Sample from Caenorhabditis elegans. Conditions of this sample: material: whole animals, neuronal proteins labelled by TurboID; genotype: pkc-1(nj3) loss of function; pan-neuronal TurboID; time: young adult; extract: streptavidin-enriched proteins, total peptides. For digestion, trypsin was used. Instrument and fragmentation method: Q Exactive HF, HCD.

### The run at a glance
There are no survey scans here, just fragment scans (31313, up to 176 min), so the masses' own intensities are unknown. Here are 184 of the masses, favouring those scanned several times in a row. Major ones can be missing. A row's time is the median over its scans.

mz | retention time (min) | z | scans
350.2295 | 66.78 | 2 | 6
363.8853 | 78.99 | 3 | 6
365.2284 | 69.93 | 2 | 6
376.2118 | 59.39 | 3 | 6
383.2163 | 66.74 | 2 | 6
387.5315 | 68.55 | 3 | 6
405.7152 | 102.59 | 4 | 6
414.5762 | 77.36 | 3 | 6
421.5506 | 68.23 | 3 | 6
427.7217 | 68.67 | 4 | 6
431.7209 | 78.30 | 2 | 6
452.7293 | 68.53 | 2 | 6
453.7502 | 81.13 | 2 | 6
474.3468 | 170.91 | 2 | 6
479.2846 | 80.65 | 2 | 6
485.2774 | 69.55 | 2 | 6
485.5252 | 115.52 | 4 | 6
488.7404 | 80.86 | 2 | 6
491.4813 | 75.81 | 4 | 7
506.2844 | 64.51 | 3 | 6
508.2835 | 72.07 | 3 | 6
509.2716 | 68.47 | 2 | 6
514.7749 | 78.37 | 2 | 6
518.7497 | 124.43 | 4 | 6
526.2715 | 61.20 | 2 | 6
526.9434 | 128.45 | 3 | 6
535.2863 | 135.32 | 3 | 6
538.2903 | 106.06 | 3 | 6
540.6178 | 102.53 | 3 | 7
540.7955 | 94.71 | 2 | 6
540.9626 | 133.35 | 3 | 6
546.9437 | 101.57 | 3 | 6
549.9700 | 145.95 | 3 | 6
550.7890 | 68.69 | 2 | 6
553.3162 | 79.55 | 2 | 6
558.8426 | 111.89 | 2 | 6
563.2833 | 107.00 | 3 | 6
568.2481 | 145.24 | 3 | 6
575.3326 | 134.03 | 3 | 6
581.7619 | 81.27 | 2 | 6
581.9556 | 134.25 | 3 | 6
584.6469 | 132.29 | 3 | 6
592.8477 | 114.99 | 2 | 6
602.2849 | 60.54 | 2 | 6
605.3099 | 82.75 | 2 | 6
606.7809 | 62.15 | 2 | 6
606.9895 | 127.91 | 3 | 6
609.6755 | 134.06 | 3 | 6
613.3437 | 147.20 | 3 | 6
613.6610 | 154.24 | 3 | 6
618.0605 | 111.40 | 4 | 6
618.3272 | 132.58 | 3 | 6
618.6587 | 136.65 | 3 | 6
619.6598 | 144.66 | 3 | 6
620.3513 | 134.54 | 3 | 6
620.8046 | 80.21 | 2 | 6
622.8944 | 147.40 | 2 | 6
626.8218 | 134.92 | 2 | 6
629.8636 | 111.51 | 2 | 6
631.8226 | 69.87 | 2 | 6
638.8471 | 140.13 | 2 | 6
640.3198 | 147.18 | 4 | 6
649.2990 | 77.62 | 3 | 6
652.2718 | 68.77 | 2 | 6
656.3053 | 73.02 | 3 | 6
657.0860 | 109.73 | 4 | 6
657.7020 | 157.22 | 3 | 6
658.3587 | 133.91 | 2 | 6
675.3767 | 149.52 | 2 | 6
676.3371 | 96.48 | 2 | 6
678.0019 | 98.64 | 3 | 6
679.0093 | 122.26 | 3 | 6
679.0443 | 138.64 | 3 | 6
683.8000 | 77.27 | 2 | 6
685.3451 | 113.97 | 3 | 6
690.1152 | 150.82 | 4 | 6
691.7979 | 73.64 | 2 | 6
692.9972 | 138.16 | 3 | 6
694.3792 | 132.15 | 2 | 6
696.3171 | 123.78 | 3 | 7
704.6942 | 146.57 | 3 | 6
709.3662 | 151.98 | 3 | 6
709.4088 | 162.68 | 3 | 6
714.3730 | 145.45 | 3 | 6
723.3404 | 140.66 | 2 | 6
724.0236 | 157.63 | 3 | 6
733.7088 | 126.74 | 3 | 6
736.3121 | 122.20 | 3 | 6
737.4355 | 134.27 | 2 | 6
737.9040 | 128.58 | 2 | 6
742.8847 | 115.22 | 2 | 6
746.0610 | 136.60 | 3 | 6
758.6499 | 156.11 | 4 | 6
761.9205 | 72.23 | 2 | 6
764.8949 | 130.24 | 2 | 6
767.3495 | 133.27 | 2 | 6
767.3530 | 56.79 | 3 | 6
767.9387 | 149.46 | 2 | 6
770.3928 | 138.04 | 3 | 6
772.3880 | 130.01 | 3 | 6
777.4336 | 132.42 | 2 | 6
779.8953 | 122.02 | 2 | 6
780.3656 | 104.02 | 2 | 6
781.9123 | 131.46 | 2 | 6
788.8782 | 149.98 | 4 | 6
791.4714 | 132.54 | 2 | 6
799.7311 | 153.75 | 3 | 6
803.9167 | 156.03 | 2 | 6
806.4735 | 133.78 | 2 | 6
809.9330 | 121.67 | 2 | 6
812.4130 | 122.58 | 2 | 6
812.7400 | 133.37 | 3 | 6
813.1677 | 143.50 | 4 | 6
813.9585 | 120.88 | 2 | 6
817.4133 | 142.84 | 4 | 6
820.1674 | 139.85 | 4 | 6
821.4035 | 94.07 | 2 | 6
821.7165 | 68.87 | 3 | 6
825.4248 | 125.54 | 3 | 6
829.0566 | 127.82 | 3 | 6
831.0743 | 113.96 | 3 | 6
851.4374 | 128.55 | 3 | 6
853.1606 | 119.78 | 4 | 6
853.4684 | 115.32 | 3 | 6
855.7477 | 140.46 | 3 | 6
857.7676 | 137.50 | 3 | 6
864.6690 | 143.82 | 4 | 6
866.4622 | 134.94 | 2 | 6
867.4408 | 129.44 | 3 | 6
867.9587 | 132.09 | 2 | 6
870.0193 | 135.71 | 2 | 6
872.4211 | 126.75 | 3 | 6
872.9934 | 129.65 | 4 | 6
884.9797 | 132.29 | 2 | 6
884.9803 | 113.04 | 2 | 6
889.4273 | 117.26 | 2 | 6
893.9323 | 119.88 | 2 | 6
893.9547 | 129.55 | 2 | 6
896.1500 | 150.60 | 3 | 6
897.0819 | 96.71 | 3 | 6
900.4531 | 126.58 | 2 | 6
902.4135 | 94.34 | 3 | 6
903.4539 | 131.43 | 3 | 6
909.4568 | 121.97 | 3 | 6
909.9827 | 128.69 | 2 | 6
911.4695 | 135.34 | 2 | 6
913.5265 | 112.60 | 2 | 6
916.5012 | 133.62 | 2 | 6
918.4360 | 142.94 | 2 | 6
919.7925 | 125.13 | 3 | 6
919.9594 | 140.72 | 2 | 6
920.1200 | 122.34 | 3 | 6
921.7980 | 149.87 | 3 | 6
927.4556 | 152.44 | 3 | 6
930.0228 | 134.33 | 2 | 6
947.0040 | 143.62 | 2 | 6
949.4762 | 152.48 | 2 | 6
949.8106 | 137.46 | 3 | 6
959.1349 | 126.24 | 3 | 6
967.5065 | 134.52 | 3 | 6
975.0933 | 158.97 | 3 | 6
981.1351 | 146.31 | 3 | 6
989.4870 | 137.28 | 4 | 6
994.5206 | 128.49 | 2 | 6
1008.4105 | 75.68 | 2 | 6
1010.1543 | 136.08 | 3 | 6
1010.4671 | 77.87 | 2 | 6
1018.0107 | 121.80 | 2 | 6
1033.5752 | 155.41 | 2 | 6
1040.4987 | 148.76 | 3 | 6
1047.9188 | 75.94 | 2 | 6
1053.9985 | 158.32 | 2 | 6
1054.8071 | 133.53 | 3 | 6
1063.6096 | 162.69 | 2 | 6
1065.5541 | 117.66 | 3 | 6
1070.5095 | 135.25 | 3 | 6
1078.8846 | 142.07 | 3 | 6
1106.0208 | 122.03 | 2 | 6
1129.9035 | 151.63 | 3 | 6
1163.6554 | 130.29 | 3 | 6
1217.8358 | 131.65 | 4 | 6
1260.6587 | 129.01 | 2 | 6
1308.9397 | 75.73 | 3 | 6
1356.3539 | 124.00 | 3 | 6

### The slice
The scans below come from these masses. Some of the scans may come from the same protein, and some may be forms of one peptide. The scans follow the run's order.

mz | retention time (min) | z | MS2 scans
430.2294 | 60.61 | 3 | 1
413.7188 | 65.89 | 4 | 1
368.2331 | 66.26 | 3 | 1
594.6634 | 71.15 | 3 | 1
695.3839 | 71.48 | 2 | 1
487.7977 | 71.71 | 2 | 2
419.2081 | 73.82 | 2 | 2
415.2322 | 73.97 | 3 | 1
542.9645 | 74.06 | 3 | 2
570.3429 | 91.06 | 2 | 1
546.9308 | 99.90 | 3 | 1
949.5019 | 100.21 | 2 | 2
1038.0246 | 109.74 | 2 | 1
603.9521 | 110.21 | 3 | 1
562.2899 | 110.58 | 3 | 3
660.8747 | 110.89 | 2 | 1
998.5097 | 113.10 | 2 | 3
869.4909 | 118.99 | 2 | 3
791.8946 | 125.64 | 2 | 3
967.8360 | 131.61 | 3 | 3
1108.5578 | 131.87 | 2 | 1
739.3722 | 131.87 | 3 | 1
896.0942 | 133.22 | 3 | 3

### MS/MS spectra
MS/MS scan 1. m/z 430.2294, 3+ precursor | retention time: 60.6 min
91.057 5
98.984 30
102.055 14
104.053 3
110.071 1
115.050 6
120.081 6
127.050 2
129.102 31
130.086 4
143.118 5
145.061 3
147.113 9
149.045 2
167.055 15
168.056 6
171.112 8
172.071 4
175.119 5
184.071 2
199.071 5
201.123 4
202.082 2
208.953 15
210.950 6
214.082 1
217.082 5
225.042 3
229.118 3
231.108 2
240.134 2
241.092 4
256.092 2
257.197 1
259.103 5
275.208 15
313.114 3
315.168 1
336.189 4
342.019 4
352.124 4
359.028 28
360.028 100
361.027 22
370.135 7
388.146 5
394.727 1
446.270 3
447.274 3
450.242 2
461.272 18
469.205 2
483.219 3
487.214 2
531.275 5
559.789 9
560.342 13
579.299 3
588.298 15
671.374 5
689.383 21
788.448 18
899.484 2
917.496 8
Candidate peptides:
* IGGGSEVEVGEKK | very high
Peak annotations:
91.057 5 = unknown
98.984 30 = unknown
102.055 14 = imm(E)
104.053 3 = unknown
110.071 1 = unknown
115.050 6 = unknown
120.081 6 = unknown
127.050 2 = unknown
129.102 31 = y(1)-H2O
130.086 4 = y(1)-NH3
143.118 5 = a(2)
145.061 3 = unknown
147.113 9 = y(1)
149.045 2 = unknown
167.055 15 = unknown
168.056 6 = unknown
171.112 8 = b(2)
172.071 4 = int GGG
175.119 5 = unknown
184.071 2 = int GGS-H2O
199.071 5 = unknown
201.123 4 = unknown
202.082 2 = int GGS
208.953 15 = unknown
210.950 6 = unknown
214.082 1 = unknown
217.082 5 = unknown
225.042 3 = unknown
229.118 3 = unknown
231.108 2 = unknown
240.134 2 = unknown
241.092 4 = unknown
256.092 2 = unknown
257.197 1 = y(2)-H2O
259.103 5 = int GGGS
275.208 15 = y(2)
313.114 3 = unknown
315.168 1 = int GEK
336.189 4 = y(6)-H2O 2+
342.019 4 = unknown
352.124 4 = unknown
359.028 28 = unknown
360.028 100 = unknown
361.027 22 = unknown
370.135 7 = unknown
388.146 5 = unknown
394.727 1 = y(7) 2+
446.270 3 = unknown
447.274 3 = unknown
450.242 2 = y(8)-H2O 2+
461.272 18 = y(4)
469.205 2 = unknown
483.219 3 = b(6)-H2O
487.214 2 = unknown
531.275 5 = y(10) 2+
559.789 9 = y(11) 2+
560.342 13 = y(5)
579.299 3 = y(12)-H2O 2+
588.298 15 = y(12) 2+
671.374 5 = y(6)-H2O
689.383 21 = y(6)
788.448 18 = y(7)
899.484 2 = y(8)-H2O
917.496 8 = y(8)

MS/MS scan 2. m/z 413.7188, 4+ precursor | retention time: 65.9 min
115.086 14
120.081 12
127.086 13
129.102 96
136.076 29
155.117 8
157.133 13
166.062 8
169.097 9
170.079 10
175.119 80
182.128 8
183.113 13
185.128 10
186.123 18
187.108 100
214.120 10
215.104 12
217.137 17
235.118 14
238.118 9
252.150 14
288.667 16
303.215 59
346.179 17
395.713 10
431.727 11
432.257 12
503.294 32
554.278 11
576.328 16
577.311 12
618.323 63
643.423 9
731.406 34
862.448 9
Candidate peptides:
* DVKPHNVMIDAEKR | very high
Peak annotations:
115.086 14 = unknown
120.081 12 = unknown
127.086 13 = unknown
129.102 96 = unknown
136.076 29 = unknown
155.117 8 = unknown
157.133 13 = unknown
166.062 8 = unknown
169.097 9 = unknown
170.079 10 = unknown
175.119 80 = y(1)
182.128 8 = unknown
183.113 13 = unknown
185.128 10 = unknown
186.123 18 = int NV-CO
187.108 100 = a(2)
214.120 10 = int NV
215.104 12 = b(2)
217.137 17 = unknown
235.118 14 = int PH
238.118 9 = unknown
252.150 14 = y(4) 2+
288.667 16 = unknown
303.215 59 = y(2)
346.179 17 = b(6) 2+
395.713 10 = b(7) 2+
431.727 11 = y(7) 2+
432.257 12 = y(3)
503.294 32 = y(4)
554.278 11 = unknown
576.328 16 = unknown
577.311 12 = b(5)
618.323 63 = y(5)
643.423 9 = unknown
731.406 34 = y(6)
862.448 9 = y(7)

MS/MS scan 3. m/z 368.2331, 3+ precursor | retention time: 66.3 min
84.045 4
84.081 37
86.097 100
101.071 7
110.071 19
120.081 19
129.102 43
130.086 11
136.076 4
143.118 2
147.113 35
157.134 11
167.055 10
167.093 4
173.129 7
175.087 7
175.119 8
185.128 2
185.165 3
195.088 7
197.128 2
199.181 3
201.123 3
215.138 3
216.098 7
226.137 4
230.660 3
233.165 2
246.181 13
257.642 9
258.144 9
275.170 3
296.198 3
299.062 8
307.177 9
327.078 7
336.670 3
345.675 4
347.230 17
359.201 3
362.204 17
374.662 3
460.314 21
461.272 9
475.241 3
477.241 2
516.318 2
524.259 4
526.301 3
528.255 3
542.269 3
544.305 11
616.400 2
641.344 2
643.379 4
Candidate peptides:
* KVGTTGVITVK | very high
Peak annotations:
84.045 4 = unknown
84.081 37 = imm(K-NH3)
86.097 100 = imm(L/I)
101.071 7 = unknown
110.071 19 = unknown
120.081 19 = unknown
129.102 43 = y(1)-H2O
130.086 11 = y(1)-NH3
136.076 4 = unknown
143.118 2 = unknown
147.113 35 = y(1)
157.134 11 = unknown
167.055 10 = unknown
167.093 4 = unknown
173.129 7 = int TV-CO
175.087 7 = unknown
175.119 8 = unknown
185.128 2 = unknown
185.165 3 = unknown
195.088 7 = unknown
197.128 2 = int IT-H2O
199.181 3 = unknown
201.123 3 = int TV
215.138 3 = int IT
216.098 7 = unknown
226.137 4 = unknown
230.660 3 = y(4) 2+
233.165 2 = unknown
246.181 13 = y(2)
257.642 9 = unknown
258.144 9 = int VGT
275.170 3 = unknown
296.198 3 = unknown
299.062 8 = unknown
307.177 9 = unknown
327.078 7 = unknown
336.670 3 = unknown
345.675 4 = unknown
347.230 17 = y(3)
359.201 3 = unknown
362.204 17 = unknown
374.662 3 = unknown
460.314 21 = y(4)
461.272 9 = unknown
475.241 3 = unknown
477.241 2 = unknown
516.318 2 = a(6)
524.259 4 = unknown
526.301 3 = b(6)-H2O
528.255 3 = unknown
542.269 3 = unknown
544.305 11 = b(6)
616.400 2 = y(6)
641.344 2 = unknown
643.379 4 = b(7)

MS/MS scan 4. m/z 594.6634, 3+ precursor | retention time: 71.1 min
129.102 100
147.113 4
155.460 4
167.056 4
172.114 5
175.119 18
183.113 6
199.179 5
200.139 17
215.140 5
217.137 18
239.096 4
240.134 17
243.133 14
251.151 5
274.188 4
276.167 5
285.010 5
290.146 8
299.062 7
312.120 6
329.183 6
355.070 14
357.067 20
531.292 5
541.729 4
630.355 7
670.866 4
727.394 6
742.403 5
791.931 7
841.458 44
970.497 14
Candidate peptides:
* AKEILEKEPNVQEVR | very high
Peak annotations:
129.102 100 = unknown
147.113 4 = unknown
155.460 4 = unknown
167.056 4 = unknown
172.114 5 = unknown
175.119 18 = y(1)
183.113 6 = b(2)-NH3
199.179 5 = unknown
200.139 17 = b(2)
215.140 5 = unknown
217.137 18 = unknown
239.096 4 = unknown
240.134 17 = unknown
243.133 14 = unknown
251.151 5 = unknown
274.188 4 = y(2)
276.167 5 = unknown
285.010 5 = unknown
290.146 8 = unknown
299.062 7 = unknown
312.120 6 = unknown
329.183 6 = b(3)
355.070 14 = unknown
357.067 20 = unknown
531.292 5 = y(4)
541.729 4 = unknown
630.355 7 = y(5)
670.866 4 = y(11) 2+
727.394 6 = y(12) 2+
742.403 5 = unknown
791.931 7 = y(13) 2+
841.458 44 = y(7)
970.497 14 = y(8)

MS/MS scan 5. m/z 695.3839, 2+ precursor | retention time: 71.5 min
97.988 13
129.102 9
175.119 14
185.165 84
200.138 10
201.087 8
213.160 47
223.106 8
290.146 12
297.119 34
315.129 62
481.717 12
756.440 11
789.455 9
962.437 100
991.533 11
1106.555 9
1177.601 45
Candidate peptides:
* VIADTTGAATTQLK | high
Peak annotations:
97.988 13 = unknown
129.102 9 = y(1)-H2O
175.119 14 = unknown
185.165 84 = a(2)
200.138 10 = unknown
201.087 8 = unknown
213.160 47 = b(2)
223.106 8 = unknown
290.146 12 = unknown
297.119 34 = unknown
315.129 62 = unknown
481.717 12 = unknown
756.440 11 = unknown
789.455 9 = y(8)
962.437 100 = unknown
991.533 11 = y(10)
1106.555 9 = y(11)
1177.601 45 = y(12)

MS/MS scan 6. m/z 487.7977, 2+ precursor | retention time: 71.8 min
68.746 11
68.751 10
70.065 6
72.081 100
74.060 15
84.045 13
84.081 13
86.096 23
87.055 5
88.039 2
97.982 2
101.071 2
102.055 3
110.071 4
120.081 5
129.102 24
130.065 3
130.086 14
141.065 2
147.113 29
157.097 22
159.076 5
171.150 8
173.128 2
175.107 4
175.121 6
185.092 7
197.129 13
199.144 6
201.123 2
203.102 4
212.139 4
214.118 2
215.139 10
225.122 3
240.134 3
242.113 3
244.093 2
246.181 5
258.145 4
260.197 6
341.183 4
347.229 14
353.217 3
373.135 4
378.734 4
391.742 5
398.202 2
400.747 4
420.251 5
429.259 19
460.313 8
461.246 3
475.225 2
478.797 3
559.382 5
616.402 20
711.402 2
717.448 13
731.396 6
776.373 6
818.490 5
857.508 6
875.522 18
Relative to scan 3, this peptide measures about 128.10 Da lighter. Recurring here: scan 3's y(1), y(2), y(3), y(4) and y(6).
Candidate peptides:
* VGTTGVITVK | very high
Peak annotations:
68.746 11 = unknown
68.751 10 = unknown
70.065 6 = unknown
72.081 100 = imm(V)
74.060 15 = imm(T)
84.045 13 = unknown
84.081 13 = imm(K-NH3)
86.096 23 = imm(L/I)
87.055 5 = unknown
88.039 2 = unknown
97.982 2 = unknown
101.071 2 = unknown
102.055 3 = unknown
110.071 4 = unknown
120.081 5 = unknown
129.102 24 = a(2)
130.065 3 = unknown
130.086 14 = y(1)-NH3
141.065 2 = int GT-H2O
147.113 29 = y(1)
157.097 22 = b(2)
159.076 5 = int GT
171.150 8 = unknown
173.128 2 = int TV-CO
175.107 4 = int TT-CO
175.121 6 = unknown
185.092 7 = int TT-H2O
197.129 13 = int IT-H2O
199.144 6 = unknown
201.123 2 = int TV
203.102 4 = int TT
212.139 4 = unknown
214.118 2 = unknown
215.139 10 = int IT
225.122 3 = unknown
240.134 3 = b(3)-H2O
242.113 3 = unknown
244.093 2 = unknown
246.181 5 = y(2)
258.145 4 = b(3)
260.197 6 = unknown
341.183 4 = b(4)-H2O
347.229 14 = y(3)
353.217 3 = unknown
373.135 4 = unknown
378.734 4 = unknown
391.742 5 = unknown
398.202 2 = b(5)-H2O
400.747 4 = y(8)-H2O 2+
420.251 5 = unknown
429.259 19 = y(9)-H2O 2+
460.313 8 = y(4)
461.246 3 = unknown
475.225 2 = unknown
478.797 3 = precursor-H2O 2+
559.382 5 = y(5)
616.402 20 = y(6)
711.402 2 = b(8)-H2O
717.448 13 = y(7)
731.396 6 = unknown
776.373 6 = unknown
818.490 5 = y(8)
857.508 6 = y(9)-H2O
875.522 18 = y(9)

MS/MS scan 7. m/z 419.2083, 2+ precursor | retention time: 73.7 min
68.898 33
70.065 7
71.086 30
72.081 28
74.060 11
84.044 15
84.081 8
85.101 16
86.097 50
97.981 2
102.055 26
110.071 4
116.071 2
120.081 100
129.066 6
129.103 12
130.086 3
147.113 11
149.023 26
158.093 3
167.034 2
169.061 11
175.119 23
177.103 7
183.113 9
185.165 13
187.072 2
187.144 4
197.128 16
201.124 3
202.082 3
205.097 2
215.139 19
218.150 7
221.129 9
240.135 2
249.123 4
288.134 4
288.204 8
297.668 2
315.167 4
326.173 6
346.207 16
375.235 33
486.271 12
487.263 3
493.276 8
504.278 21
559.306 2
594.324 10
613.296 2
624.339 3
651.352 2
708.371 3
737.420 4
Candidate peptides:
* EGFESIR | high
Peak annotations:
68.898 33 = unknown
70.065 7 = unknown
71.086 30 = unknown
72.081 28 = unknown
74.060 11 = unknown
84.044 15 = imm(E-H2O)
84.081 8 = unknown
85.101 16 = unknown
86.097 50 = imm(L/I)
97.981 2 = unknown
102.055 26 = a(1)
110.071 4 = unknown
116.071 2 = unknown
120.081 100 = imm(F)
129.066 6 = unknown
129.103 12 = unknown
130.086 3 = unknown
147.113 11 = unknown
149.023 26 = unknown
158.093 3 = y(1)-NH3
167.034 2 = unknown
169.061 11 = b(2)-H2O
175.119 23 = y(1)
177.103 7 = int GF-CO
183.113 9 = int SI-H2O
185.165 13 = unknown
187.072 2 = b(2)
187.144 4 = unknown
197.128 16 = unknown
201.124 3 = int SI
202.082 3 = unknown
205.097 2 = int GF
215.139 19 = unknown
218.150 7 = unknown
221.129 9 = unknown
240.135 2 = unknown
249.123 4 = unknown
288.134 4 = unknown
288.204 8 = y(2)
297.668 2 = unknown
315.167 4 = unknown
326.173 6 = y(5) 2+
346.207 16 = unknown
375.235 33 = y(3)
486.271 12 = y(4)-H2O
487.263 3 = unknown
493.276 8 = unknown
504.278 21 = y(4)
559.306 2 = unknown
594.324 10 = unknown
613.296 2 = unknown
624.339 3 = unknown
651.352 2 = y(5)
708.371 3 = y(6)
737.420 4 = unknown

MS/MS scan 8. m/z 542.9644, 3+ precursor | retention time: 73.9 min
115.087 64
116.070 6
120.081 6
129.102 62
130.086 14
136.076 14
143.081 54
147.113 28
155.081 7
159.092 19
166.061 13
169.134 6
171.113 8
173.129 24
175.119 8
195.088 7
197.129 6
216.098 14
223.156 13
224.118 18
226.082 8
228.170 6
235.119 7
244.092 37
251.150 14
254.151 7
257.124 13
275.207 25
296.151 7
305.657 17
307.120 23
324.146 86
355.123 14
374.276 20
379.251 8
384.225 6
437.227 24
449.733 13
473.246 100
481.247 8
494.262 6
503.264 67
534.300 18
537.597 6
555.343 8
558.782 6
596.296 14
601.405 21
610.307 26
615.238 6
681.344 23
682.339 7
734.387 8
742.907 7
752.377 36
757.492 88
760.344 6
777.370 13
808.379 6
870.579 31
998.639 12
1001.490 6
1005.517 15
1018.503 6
Candidate peptides:
* AANEDQQIGVNIVKK | very high
Peak annotations:
115.087 64 = a(2)
116.070 6 = unknown
120.081 6 = unknown
129.102 62 = y(1)-H2O
130.086 14 = y(1)-NH3
136.076 14 = unknown
143.081 54 = b(2)
147.113 28 = y(1)
155.081 7 = unknown
159.092 19 = unknown
166.061 13 = unknown
169.134 6 = unknown
171.113 8 = unknown
173.129 24 = unknown
175.119 8 = unknown
195.088 7 = unknown
197.129 6 = unknown
216.098 14 = unknown
223.156 13 = unknown
224.118 18 = unknown
226.082 8 = unknown
228.170 6 = unknown
235.119 7 = unknown
244.092 37 = unknown
251.150 14 = unknown
254.151 7 = unknown
257.124 13 = b(3)
275.207 25 = y(2)
296.151 7 = unknown
305.657 17 = unknown
307.120 23 = unknown
324.146 86 = unknown
355.123 14 = unknown
374.276 20 = y(3)
379.251 8 = y(7) 2+
384.225 6 = int IGVN
437.227 24 = unknown
449.733 13 = unknown
473.246 100 = unknown
481.247 8 = unknown
494.262 6 = unknown
503.264 67 = unknown
534.300 18 = unknown
537.597 6 = unknown
555.343 8 = y(10)-NH3 2+
558.782 6 = unknown
596.296 14 = unknown
601.405 21 = y(5)
610.307 26 = unknown
615.238 6 = unknown
681.344 23 = unknown
682.339 7 = unknown
734.387 8 = y(13)-NH3 2+
742.907 7 = y(13) 2+
752.377 36 = unknown
757.492 88 = y(7)
760.344 6 = unknown
777.370 13 = unknown
808.379 6 = unknown
870.579 31 = y(8)
998.639 12 = y(9)
1001.490 6 = unknown
1005.517 15 = unknown
1018.503 6 = unknown
Likely also present: WHIGEPGVAAHPNSR (3+, m/z 543.27): y(1) 175.12, b(2) 324.15, b(3) 437.23, y(4) 473.25, y(5) 610.31, y(6) 681.34, y(7) 752.38, b(7) 777.37, y(10) 1005.52

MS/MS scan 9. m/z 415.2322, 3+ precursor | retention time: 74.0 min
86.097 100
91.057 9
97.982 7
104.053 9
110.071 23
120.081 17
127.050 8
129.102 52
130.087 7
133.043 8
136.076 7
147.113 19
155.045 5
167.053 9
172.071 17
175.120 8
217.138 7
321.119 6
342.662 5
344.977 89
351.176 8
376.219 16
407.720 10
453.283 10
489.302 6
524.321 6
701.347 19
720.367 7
Candidate peptides:
* KGGPIAC[Carbamidomethyl]AIGATK | high
Peak annotations:
86.097 100 = imm(L/I)
91.057 9 = unknown
97.982 7 = unknown
104.053 9 = unknown
110.071 23 = unknown
120.081 17 = unknown
127.050 8 = unknown
129.102 52 = y(1)-H2O
130.087 7 = y(1)-NH3
133.043 8 = imm(C(cam))
136.076 7 = unknown
147.113 19 = y(1)
155.045 5 = unknown
167.053 9 = unknown
172.071 17 = unknown
175.120 8 = unknown
217.138 7 = unknown
321.119 6 = unknown
342.662 5 = unknown
344.977 89 = unknown
351.176 8 = unknown
376.219 16 = y(4)
407.720 10 = unknown
453.283 10 = b(5)
489.302 6 = y(5)
524.321 6 = b(6)
701.347 19 = unknown
720.367 7 = y(7)

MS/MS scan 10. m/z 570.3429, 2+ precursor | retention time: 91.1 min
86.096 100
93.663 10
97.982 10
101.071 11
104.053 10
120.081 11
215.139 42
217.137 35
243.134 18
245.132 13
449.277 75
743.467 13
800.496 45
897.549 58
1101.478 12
Candidate peptides:
* IEPGQTLIIR | high
Peak annotations:
86.096 100 = imm(L/I)
93.663 10 = unknown
97.982 10 = unknown
101.071 11 = imm(Q)
104.053 10 = unknown
120.081 11 = unknown
215.139 42 = a(2)
217.137 35 = unknown
243.134 18 = b(2)
245.132 13 = unknown
449.277 75 = y(8) 2+
743.467 13 = y(6)
800.496 45 = y(7)
897.549 58 = y(8)
1101.478 12 = unknown

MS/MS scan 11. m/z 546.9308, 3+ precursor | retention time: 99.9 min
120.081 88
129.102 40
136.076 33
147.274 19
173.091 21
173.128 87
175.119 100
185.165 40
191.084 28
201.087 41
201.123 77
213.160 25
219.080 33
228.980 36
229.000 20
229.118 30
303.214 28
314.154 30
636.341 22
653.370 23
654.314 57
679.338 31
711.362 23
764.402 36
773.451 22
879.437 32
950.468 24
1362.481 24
Candidate peptides:
* MSIVEEADQFGEKR | very high
Peak annotations:
120.081 88 = imm(F)
129.102 40 = unknown
136.076 33 = unknown
147.274 19 = unknown
173.091 21 = int EA-CO
173.128 87 = int SI-CO
175.119 100 = y(1)
185.165 40 = int IV-CO
191.084 28 = a(2)
201.087 41 = int EA
201.123 77 = int SI
213.160 25 = int IV
219.080 33 = b(2)
228.980 36 = unknown
229.000 20 = unknown
229.118 30 = int VE
303.214 28 = y(2)
314.154 30 = b(3)-H2O
636.341 22 = y(5)
653.370 23 = unknown
654.314 57 = y(11) 2+
679.338 31 = unknown
711.362 23 = unknown
764.402 36 = y(6)
773.451 22 = unknown
879.437 32 = y(7)
950.468 24 = y(8)
1362.481 24 = unknown

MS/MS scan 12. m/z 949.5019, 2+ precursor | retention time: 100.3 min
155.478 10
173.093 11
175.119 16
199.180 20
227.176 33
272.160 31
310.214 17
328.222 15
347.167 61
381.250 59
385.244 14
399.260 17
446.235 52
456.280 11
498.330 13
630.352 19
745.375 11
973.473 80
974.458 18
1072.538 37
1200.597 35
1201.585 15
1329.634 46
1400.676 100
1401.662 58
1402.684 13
Candidate peptides:
* LITAVAEQVNNDAIVGDR | very high
Peak annotations:
155.478 10 = unknown
173.093 11 = int TA
175.119 16 = y(1)
199.180 20 = a(2)
227.176 33 = b(2)
272.160 31 = int TAV
310.214 17 = b(3)-H2O
328.222 15 = b(3)
347.167 61 = y(3)
381.250 59 = b(4)-H2O
385.244 14 = int ITAV
399.260 17 = b(4)
446.235 52 = y(4)
456.280 11 = unknown
498.330 13 = b(5)
630.352 19 = y(6)
745.375 11 = unknown
973.473 80 = y(9)
974.458 18 = unknown
1072.538 37 = y(10)
1200.597 35 = y(11)
1201.585 15 = unknown
1329.634 46 = y(12)
1400.676 100 = y(13)
1401.662 58 = unknown
1402.684 13 = unknown

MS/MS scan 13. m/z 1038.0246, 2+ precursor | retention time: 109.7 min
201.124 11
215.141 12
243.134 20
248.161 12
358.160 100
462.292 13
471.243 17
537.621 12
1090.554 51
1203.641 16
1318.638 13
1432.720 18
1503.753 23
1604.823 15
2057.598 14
Candidate peptides:
* IEDITANDLGEVDEVTITK | very high
Peak annotations:
201.124 11 = int VT
215.141 12 = a(2)
243.134 20 = b(2)
248.161 12 = y(2)
358.160 100 = b(3)
462.292 13 = y(4)
471.243 17 = b(4)
537.621 12 = unknown
1090.554 51 = y(10)
1203.641 16 = y(11)
1318.638 13 = unknown
1432.720 18 = y(13)
1503.753 23 = y(14)
1604.823 15 = y(15)
2057.598 14 = unknown

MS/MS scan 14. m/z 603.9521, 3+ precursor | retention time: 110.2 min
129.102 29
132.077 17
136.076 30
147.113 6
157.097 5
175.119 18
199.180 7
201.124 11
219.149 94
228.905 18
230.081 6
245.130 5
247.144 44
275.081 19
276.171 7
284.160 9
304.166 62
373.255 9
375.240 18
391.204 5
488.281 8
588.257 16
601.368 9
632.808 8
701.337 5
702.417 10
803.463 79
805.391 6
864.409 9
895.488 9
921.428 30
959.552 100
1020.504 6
Candidate peptides:
* NC[Carbamidomethyl]LASPFVGYLSGHC[Carbamidomethyl]K | very high
Peak annotations:
129.102 29 = y(1)-H2O
132.077 17 = unknown
136.076 30 = imm(Y)
147.113 6 = y(1)
157.097 5 = unknown
175.119 18 = unknown
199.180 7 = unknown
201.124 11 = unknown
219.149 94 = unknown
228.905 18 = unknown
230.081 6 = unknown
245.130 5 = unknown
247.144 44 = unknown
275.081 19 = b(2)
276.171 7 = unknown
284.160 9 = unknown
304.166 62 = unknown
373.255 9 = unknown
375.240 18 = unknown
391.204 5 = unknown
488.281 8 = unknown
588.257 16 = y(5)
601.368 9 = unknown
632.808 8 = y(11) 2+
701.337 5 = y(6)
702.417 10 = unknown
803.463 79 = unknown
805.391 6 = unknown
864.409 9 = y(7)
895.488 9 = unknown
921.428 30 = y(8)
959.552 100 = unknown
1020.504 6 = y(9)
Likely also present: VFGVTTLDVVR (2+, m/z 603.35): y(1) 175.12, b(2) 247.14, b(3) 304.17, y(3) 373.26, y(4) 488.28, y(5) 601.37, y(6) 702.42, y(7) 803.46, y(9) 959.55

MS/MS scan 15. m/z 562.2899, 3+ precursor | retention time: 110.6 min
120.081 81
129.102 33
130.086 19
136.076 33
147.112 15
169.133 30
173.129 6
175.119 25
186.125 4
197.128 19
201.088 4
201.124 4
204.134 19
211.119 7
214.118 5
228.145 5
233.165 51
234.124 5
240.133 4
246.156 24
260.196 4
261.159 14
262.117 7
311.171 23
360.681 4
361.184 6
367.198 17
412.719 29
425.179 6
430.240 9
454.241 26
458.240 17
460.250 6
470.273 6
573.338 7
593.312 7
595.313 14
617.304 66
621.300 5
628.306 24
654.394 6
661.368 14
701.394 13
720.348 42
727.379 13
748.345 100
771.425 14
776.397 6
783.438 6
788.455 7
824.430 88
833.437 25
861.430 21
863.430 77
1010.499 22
Candidate peptides:
* ARPEYMLPVNFYGK | very high
Peak annotations:
120.081 81 = imm(F)
129.102 33 = y(1)-H2O
130.086 19 = y(1)-NH3
136.076 33 = imm(Y)
147.112 15 = y(1)
169.133 30 = int PV-CO
173.129 6 = unknown
175.119 25 = unknown
186.125 4 = y(2)-H2O
197.128 19 = int PV
201.088 4 = unknown
201.124 4 = unknown
204.134 19 = y(2)
211.119 7 = b(2)-NH3
214.118 5 = int VN
228.145 5 = b(2)
233.165 51 = unknown
234.124 5 = int NF-CO
240.133 4 = unknown
246.156 24 = unknown
260.196 4 = unknown
261.159 14 = unknown
262.117 7 = int NF
311.171 23 = int PVN
360.681 4 = unknown
361.184 6 = int VNF
367.198 17 = y(3)
412.719 29 = y(7) 2+
425.179 6 = int NFY
430.240 9 = unknown
454.241 26 = b(4)
458.240 17 = int PVNF
460.250 6 = unknown
470.273 6 = unknown
573.338 7 = unknown
593.312 7 = unknown
595.313 14 = unknown
617.304 66 = b(5)
621.300 5 = int PVNFY
628.306 24 = y(5)
654.394 6 = unknown
661.368 14 = unknown
701.394 13 = unknown
720.348 42 = y(12)-H2O 2+
727.379 13 = y(6)
748.345 100 = b(6)
771.425 14 = unknown
776.397 6 = unknown
783.438 6 = unknown
788.455 7 = unknown
824.430 88 = y(7)
833.437 25 = a(7)
861.430 21 = b(7)
863.430 77 = unknown
1010.499 22 = unknown
Likely also present: ARLELAEAHNTIHSLEAQLK (4+, m/z 561.81): y(2) 260.20, b(4) 470.27, b(6) 654.39, b(7) 783.44, y(7) 788.46

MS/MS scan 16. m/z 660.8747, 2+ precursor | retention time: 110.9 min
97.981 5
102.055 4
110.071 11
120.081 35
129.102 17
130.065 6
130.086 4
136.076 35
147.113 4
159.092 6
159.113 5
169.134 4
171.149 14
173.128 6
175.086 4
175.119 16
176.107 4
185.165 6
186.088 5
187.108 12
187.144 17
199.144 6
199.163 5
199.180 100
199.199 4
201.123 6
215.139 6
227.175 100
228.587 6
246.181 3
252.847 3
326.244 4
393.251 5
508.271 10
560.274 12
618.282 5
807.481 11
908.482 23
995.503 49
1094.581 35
Candidate peptides:
* LLVSGETIDFVK | very high
Peak annotations:
97.981 5 = unknown
102.055 4 = imm(E)
110.071 11 = unknown
120.081 35 = imm(F)
129.102 17 = y(1)-H2O
130.065 6 = unknown
130.086 4 = y(1)-NH3
136.076 35 = unknown
147.113 4 = y(1)
159.092 6 = unknown
159.113 5 = int VS-CO
169.134 4 = unknown
171.149 14 = unknown
173.128 6 = unknown
175.086 4 = unknown
175.119 16 = unknown
176.107 4 = unknown
185.165 6 = unknown
186.088 5 = unknown
187.108 12 = int VS
187.144 17 = int TI-CO
199.144 6 = unknown
199.163 5 = unknown
199.180 100 = a(2)
199.199 4 = unknown
201.123 6 = unknown
215.139 6 = int TI
227.175 100 = b(2)
228.587 6 = unknown
246.181 3 = y(2)
252.847 3 = unknown
326.244 4 = b(3)
393.251 5 = y(3)
508.271 10 = y(4)
560.274 12 = unknown
618.282 5 = unknown
807.481 11 = unknown
908.482 23 = unknown
995.503 49 = y(9)
1094.581 35 = y(10)

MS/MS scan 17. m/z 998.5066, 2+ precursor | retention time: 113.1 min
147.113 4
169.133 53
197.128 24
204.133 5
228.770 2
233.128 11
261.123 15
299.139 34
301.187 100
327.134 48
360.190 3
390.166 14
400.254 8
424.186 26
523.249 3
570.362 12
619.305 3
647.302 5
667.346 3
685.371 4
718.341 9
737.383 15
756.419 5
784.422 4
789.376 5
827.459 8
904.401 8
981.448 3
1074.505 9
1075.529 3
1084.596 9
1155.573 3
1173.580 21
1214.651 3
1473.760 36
Candidate peptides:
* YYPVPYESGIAADGLVPGK | very high
Peak annotations:
147.113 4 = y(1)
169.133 53 = int PV-CO
197.128 24 = int PV
204.133 5 = y(2)
228.770 2 = unknown
233.128 11 = int YP-CO
261.123 15 = int YP
299.139 34 = a(2)
301.187 100 = y(3)
327.134 48 = b(2)
360.190 3 = int YPV
390.166 14 = int PYE
400.254 8 = y(4)
424.186 26 = b(3)
523.249 3 = b(4)
570.362 12 = y(6)
619.305 3 = unknown
647.302 5 = int PYESGI
667.346 3 = unknown
685.371 4 = unknown
718.341 9 = unknown
737.383 15 = y(15) 2+
756.419 5 = y(8)
784.422 4 = unknown
789.376 5 = unknown
827.459 8 = y(9)
904.401 8 = unknown
981.448 3 = b(8)-H2O
1074.505 9 = unknown
1075.529 3 = unknown
1084.596 9 = y(12)
1155.573 3 = unknown
1173.580 21 = unknown
1214.651 3 = unknown
1473.760 36 = y(15)

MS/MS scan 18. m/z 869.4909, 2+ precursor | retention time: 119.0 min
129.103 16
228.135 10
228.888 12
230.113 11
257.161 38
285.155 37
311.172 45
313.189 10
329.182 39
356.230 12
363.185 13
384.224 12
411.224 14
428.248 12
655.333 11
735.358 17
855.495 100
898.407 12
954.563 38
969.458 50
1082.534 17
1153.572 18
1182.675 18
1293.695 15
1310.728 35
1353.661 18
Candidate peptides:
* ISQVQDIVPALELANK | high
Peak annotations:
129.103 16 = y(1)-H2O
228.135 10 = int QV
228.888 12 = unknown
230.113 11 = unknown
257.161 38 = unknown
285.155 37 = unknown
311.172 45 = b(3)-H2O
313.189 10 = unknown
329.182 39 = b(3)
356.230 12 = unknown
363.185 13 = unknown
384.224 12 = unknown
411.224 14 = b(4)-NH3
428.248 12 = b(4)
655.333 11 = unknown
735.358 17 = unknown
855.495 100 = y(8)
898.407 12 = unknown
954.563 38 = y(9)
969.458 50 = unknown
1082.534 17 = unknown
1153.572 18 = unknown
1182.675 18 = y(11)
1293.695 15 = b(12)
1310.728 35 = y(12)
1353.661 18 = unknown
Likely also present: AGGVVEAAIAYTGDVTDK (2+, m/z 868.94): b(4) 285.16, y(3) 363.19, b(5) 384.22, y(9) 969.46, y(10) 1082.53, y(11) 1153.57, y(13) 1353.66

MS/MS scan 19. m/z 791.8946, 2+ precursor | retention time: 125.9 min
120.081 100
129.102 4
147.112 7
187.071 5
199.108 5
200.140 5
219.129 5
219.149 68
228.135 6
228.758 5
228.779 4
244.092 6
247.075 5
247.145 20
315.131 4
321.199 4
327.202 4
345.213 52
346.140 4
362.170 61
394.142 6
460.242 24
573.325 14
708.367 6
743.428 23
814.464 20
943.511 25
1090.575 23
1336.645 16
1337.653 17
Candidate peptides:
* FVDMFEAGIIDPTK | very high
Peak annotations:
120.081 100 = imm(F)
129.102 4 = y(1)-H2O
147.112 7 = y(1)
187.071 5 = unknown
199.108 5 = int PT
200.140 5 = unknown
219.129 5 = unknown
219.149 68 = a(2)
228.135 6 = unknown
228.758 5 = unknown
228.779 4 = unknown
244.092 6 = unknown
247.075 5 = int DM
247.145 20 = b(2)
315.131 4 = unknown
321.199 4 = unknown
327.202 4 = y(3)-H2O
345.213 52 = y(3)
346.140 4 = int VDM
362.170 61 = b(3)
394.142 6 = int DMF
460.242 24 = y(4)
573.325 14 = y(5)
708.367 6 = unknown
743.428 23 = y(7)
814.464 20 = y(8)
943.511 25 = y(9)
1090.575 23 = y(10)
1336.645 16 = y(12)
1337.653 17 = y(12) M+1

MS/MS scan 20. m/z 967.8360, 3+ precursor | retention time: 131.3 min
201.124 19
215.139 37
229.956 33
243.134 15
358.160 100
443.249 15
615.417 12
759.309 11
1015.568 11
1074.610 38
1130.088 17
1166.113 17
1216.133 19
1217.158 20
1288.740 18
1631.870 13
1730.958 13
Compared with scan 13, the neutral mass is about 826.45 Da heavier. Shared peaks include that scan's b(2) and b(3). Shifted by that mass: scan 13's y(2) to 1074.61 (y(9) here), y(4) to 1288.74 (y(11) here).
Candidate peptides:
* IEDITANDLGEVDEVTITKDDTLLLR | high
Peak annotations:
201.124 19 = int VT
215.139 37 = a(2)
229.956 33 = unknown
243.134 15 = b(2)
358.160 100 = b(3)
443.249 15 = int EVTI
615.417 12 = y(5)
759.309 11 = unknown
1015.568 11 = y(18) 2+
1074.610 38 = y(9)
1130.088 17 = y(20) 2+
1166.113 17 = unknown
1216.133 19 = y(22) 2+
1217.158 20 = unknown
1288.740 18 = y(11)
1631.870 13 = y(14)
1730.958 13 = y(15)

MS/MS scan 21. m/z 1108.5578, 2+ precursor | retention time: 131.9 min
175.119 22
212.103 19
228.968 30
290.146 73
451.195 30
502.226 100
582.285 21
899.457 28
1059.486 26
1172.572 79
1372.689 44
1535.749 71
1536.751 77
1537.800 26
Candidate peptides:
* VEGPNALYTVLC[Carbamidomethyl]GQVLPDDR | high
Peak annotations:
175.119 22 = y(1)
212.103 19 = int PN
228.968 30 = unknown
290.146 73 = y(2)
451.195 30 = unknown
502.226 100 = y(4)
582.285 21 = unknown
899.457 28 = y(8)
1059.486 26 = y(9)
1172.572 79 = y(10)
1372.689 44 = y(12)
1535.749 71 = y(13)
1536.751 77 = y(13) M+1
1537.800 26 = unknown

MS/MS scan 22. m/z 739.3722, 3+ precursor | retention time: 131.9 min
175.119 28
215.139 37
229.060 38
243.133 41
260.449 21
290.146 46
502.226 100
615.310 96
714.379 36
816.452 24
Same neutral mass as scan 21, at another charge and at about the same time. Shared peaks include scan 21's y(1), y(2) and y(4).
Candidate peptides:
* VEGPNALYTVLC[Carbamidomethyl]GQVLPDDR | high
Peak annotations:
175.119 28 = y(1)
215.139 37 = unknown
229.060 38 = unknown
243.133 41 = unknown
260.449 21 = unknown
290.146 46 = y(2)
502.226 100 = y(4)
615.310 96 = y(5)
714.379 36 = y(6)
816.452 24 = unknown

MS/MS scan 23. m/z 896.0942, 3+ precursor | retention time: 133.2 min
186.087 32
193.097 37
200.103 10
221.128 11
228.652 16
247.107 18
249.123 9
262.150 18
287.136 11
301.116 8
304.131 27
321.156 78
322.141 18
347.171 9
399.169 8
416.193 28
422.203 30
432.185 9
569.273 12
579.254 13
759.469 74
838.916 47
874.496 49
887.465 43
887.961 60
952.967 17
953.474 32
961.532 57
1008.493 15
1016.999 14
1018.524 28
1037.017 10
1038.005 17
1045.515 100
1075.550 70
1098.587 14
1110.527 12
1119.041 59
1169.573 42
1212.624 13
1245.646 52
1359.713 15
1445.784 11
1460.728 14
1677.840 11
Candidate peptides:
* GAGYTFGQDISETFNHSN[Deamidated]GLTLISR | very high
Peak annotations:
186.087 32 = b(3)
193.097 37 = unknown
200.103 10 = unknown
221.128 11 = int TF-CO
228.652 16 = unknown
247.107 18 = unknown
249.123 9 = int TF
262.150 18 = y(2)
287.136 11 = unknown
301.116 8 = int GQD
304.131 27 = int GYT-H2O
321.156 78 = unknown
322.141 18 = int GYT
347.171 9 = unknown
399.169 8 = unknown
416.193 28 = unknown
422.203 30 = unknown
432.185 9 = b(5)-H2O
569.273 12 = unknown
579.254 13 = b(6)-H2O
759.469 74 = y(7)
838.916 47 = y(15) 2+
874.496 49 = y(8)
887.465 43 = unknown
887.961 60 = unknown
952.967 17 = y(17) 2+
953.474 32 = y(17) 2+ M+1
961.532 57 = y(9)
1008.493 15 = y(18)-NH3 2+
1016.999 14 = y(18) 2+
1018.524 28 = unknown
1037.017 10 = unknown
1038.005 17 = unknown
1045.515 100 = y(19) 2+
1075.550 70 = unknown
1098.587 14 = y(10)
1110.527 12 = y(20)-NH3 2+
1119.041 59 = y(20) 2+
1169.573 42 = y(21) 2+
1212.624 13 = y(11)
1245.646 52 = unknown
1359.713 15 = y(12)
1445.784 11 = unknown
1460.728 14 = y(13)
1677.840 11 = unknown

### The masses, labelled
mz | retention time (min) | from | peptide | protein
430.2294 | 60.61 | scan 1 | IGGGSEVEVGEKK | hsp-60
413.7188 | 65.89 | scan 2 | DVKPHNVMIDAEKR | kin-3
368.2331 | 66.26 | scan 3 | KVGTTGVITVK | hsp-60
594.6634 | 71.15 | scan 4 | AKEILEKEPNVQEVR | let-92
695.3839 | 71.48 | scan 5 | VIADTTGAATTQLK | DUF19 domain-containing protein (Q22562)
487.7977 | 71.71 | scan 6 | VGTTGVITVK | hsp-60
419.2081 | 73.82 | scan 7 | EGFESIR | hsp-60
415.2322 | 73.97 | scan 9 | KGGPIAC[Carbamidomethyl]AIGATK | cpz-2
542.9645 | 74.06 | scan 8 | AANEDQQIGVNIVKK | hsp-60
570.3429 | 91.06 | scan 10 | IEPGQTLIIR | lec-3
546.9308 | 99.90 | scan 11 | MSIVEEADQFGEKR | pygl-1
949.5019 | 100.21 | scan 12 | LITAVAEQVNNDAIVGDR | pygl-1
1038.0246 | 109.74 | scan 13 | IEDITANDLGEVDEVTITK | hsp-60
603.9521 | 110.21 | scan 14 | NC[Carbamidomethyl]LASPFVGYLSGHC[Carbamidomethyl]K | DUF19 domain-containing protein (Q22562)
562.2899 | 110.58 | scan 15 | ARPEYMLPVNFYGK | pygl-1
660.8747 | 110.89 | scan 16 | LLVSGETIDFVK | apa-2
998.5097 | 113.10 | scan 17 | YYPVPYESGIAADGLVPGK | lec-3
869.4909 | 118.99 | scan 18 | ISQVQDIVPALELANK | hsp-60
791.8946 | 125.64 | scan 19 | FVDMFEAGIIDPTK | hsp-60
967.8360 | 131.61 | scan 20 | IEDITANDLGEVDEVTITKDDTLLLR | hsp-60
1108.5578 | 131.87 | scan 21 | VEGPNALYTVLC[Carbamidomethyl]GQVLPDDR | tag-225
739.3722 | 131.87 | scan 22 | VEGPNALYTVLC[Carbamidomethyl]GQVLPDDR | tag-225
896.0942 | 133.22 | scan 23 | GAGYTFGQDISETFNHSN[Deamidated]GLTLISR | let-92

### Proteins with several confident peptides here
- Scans 1, 3, 6, 7, 8, 13, 18, 19 and 20: 9 peptides of Chaperonin homolog Hsp-60, mitochondrial (hsp-60, P50140). These scans cover residues 117-123, 183-193, 242-257, 325-350, 397-409, 447-461 and 502-515 of its 568 residues.
- Scans 4 and 23: 2 peptides of Serine/threonine-protein phosphatase 2A catalytic subunit (let-92, G5EGK8). These scans cover residues 44-58 and 224-248 of its 318 residues.
- Scans 5 and 14: 2 peptides of DUF19 domain-containing protein (CELE_T19B10.2, Q22562). These scans cover residues 195-210 and 326-339 of its 368 residues.
- Scans 10 and 17: 2 peptides of 32 kDa beta-galactoside-binding lectin lec-3 (lec-3, Q09581). These scans cover residues 19-28 and 145-163 of its 297 residues.
- Scans 11, 12 and 15: 3 peptides of Alpha-1,4 glucan phosphorylase (pygl-1, Q9N5U1). These scans cover residues 227-240, 463-476 and 660-677 of its 882 residues.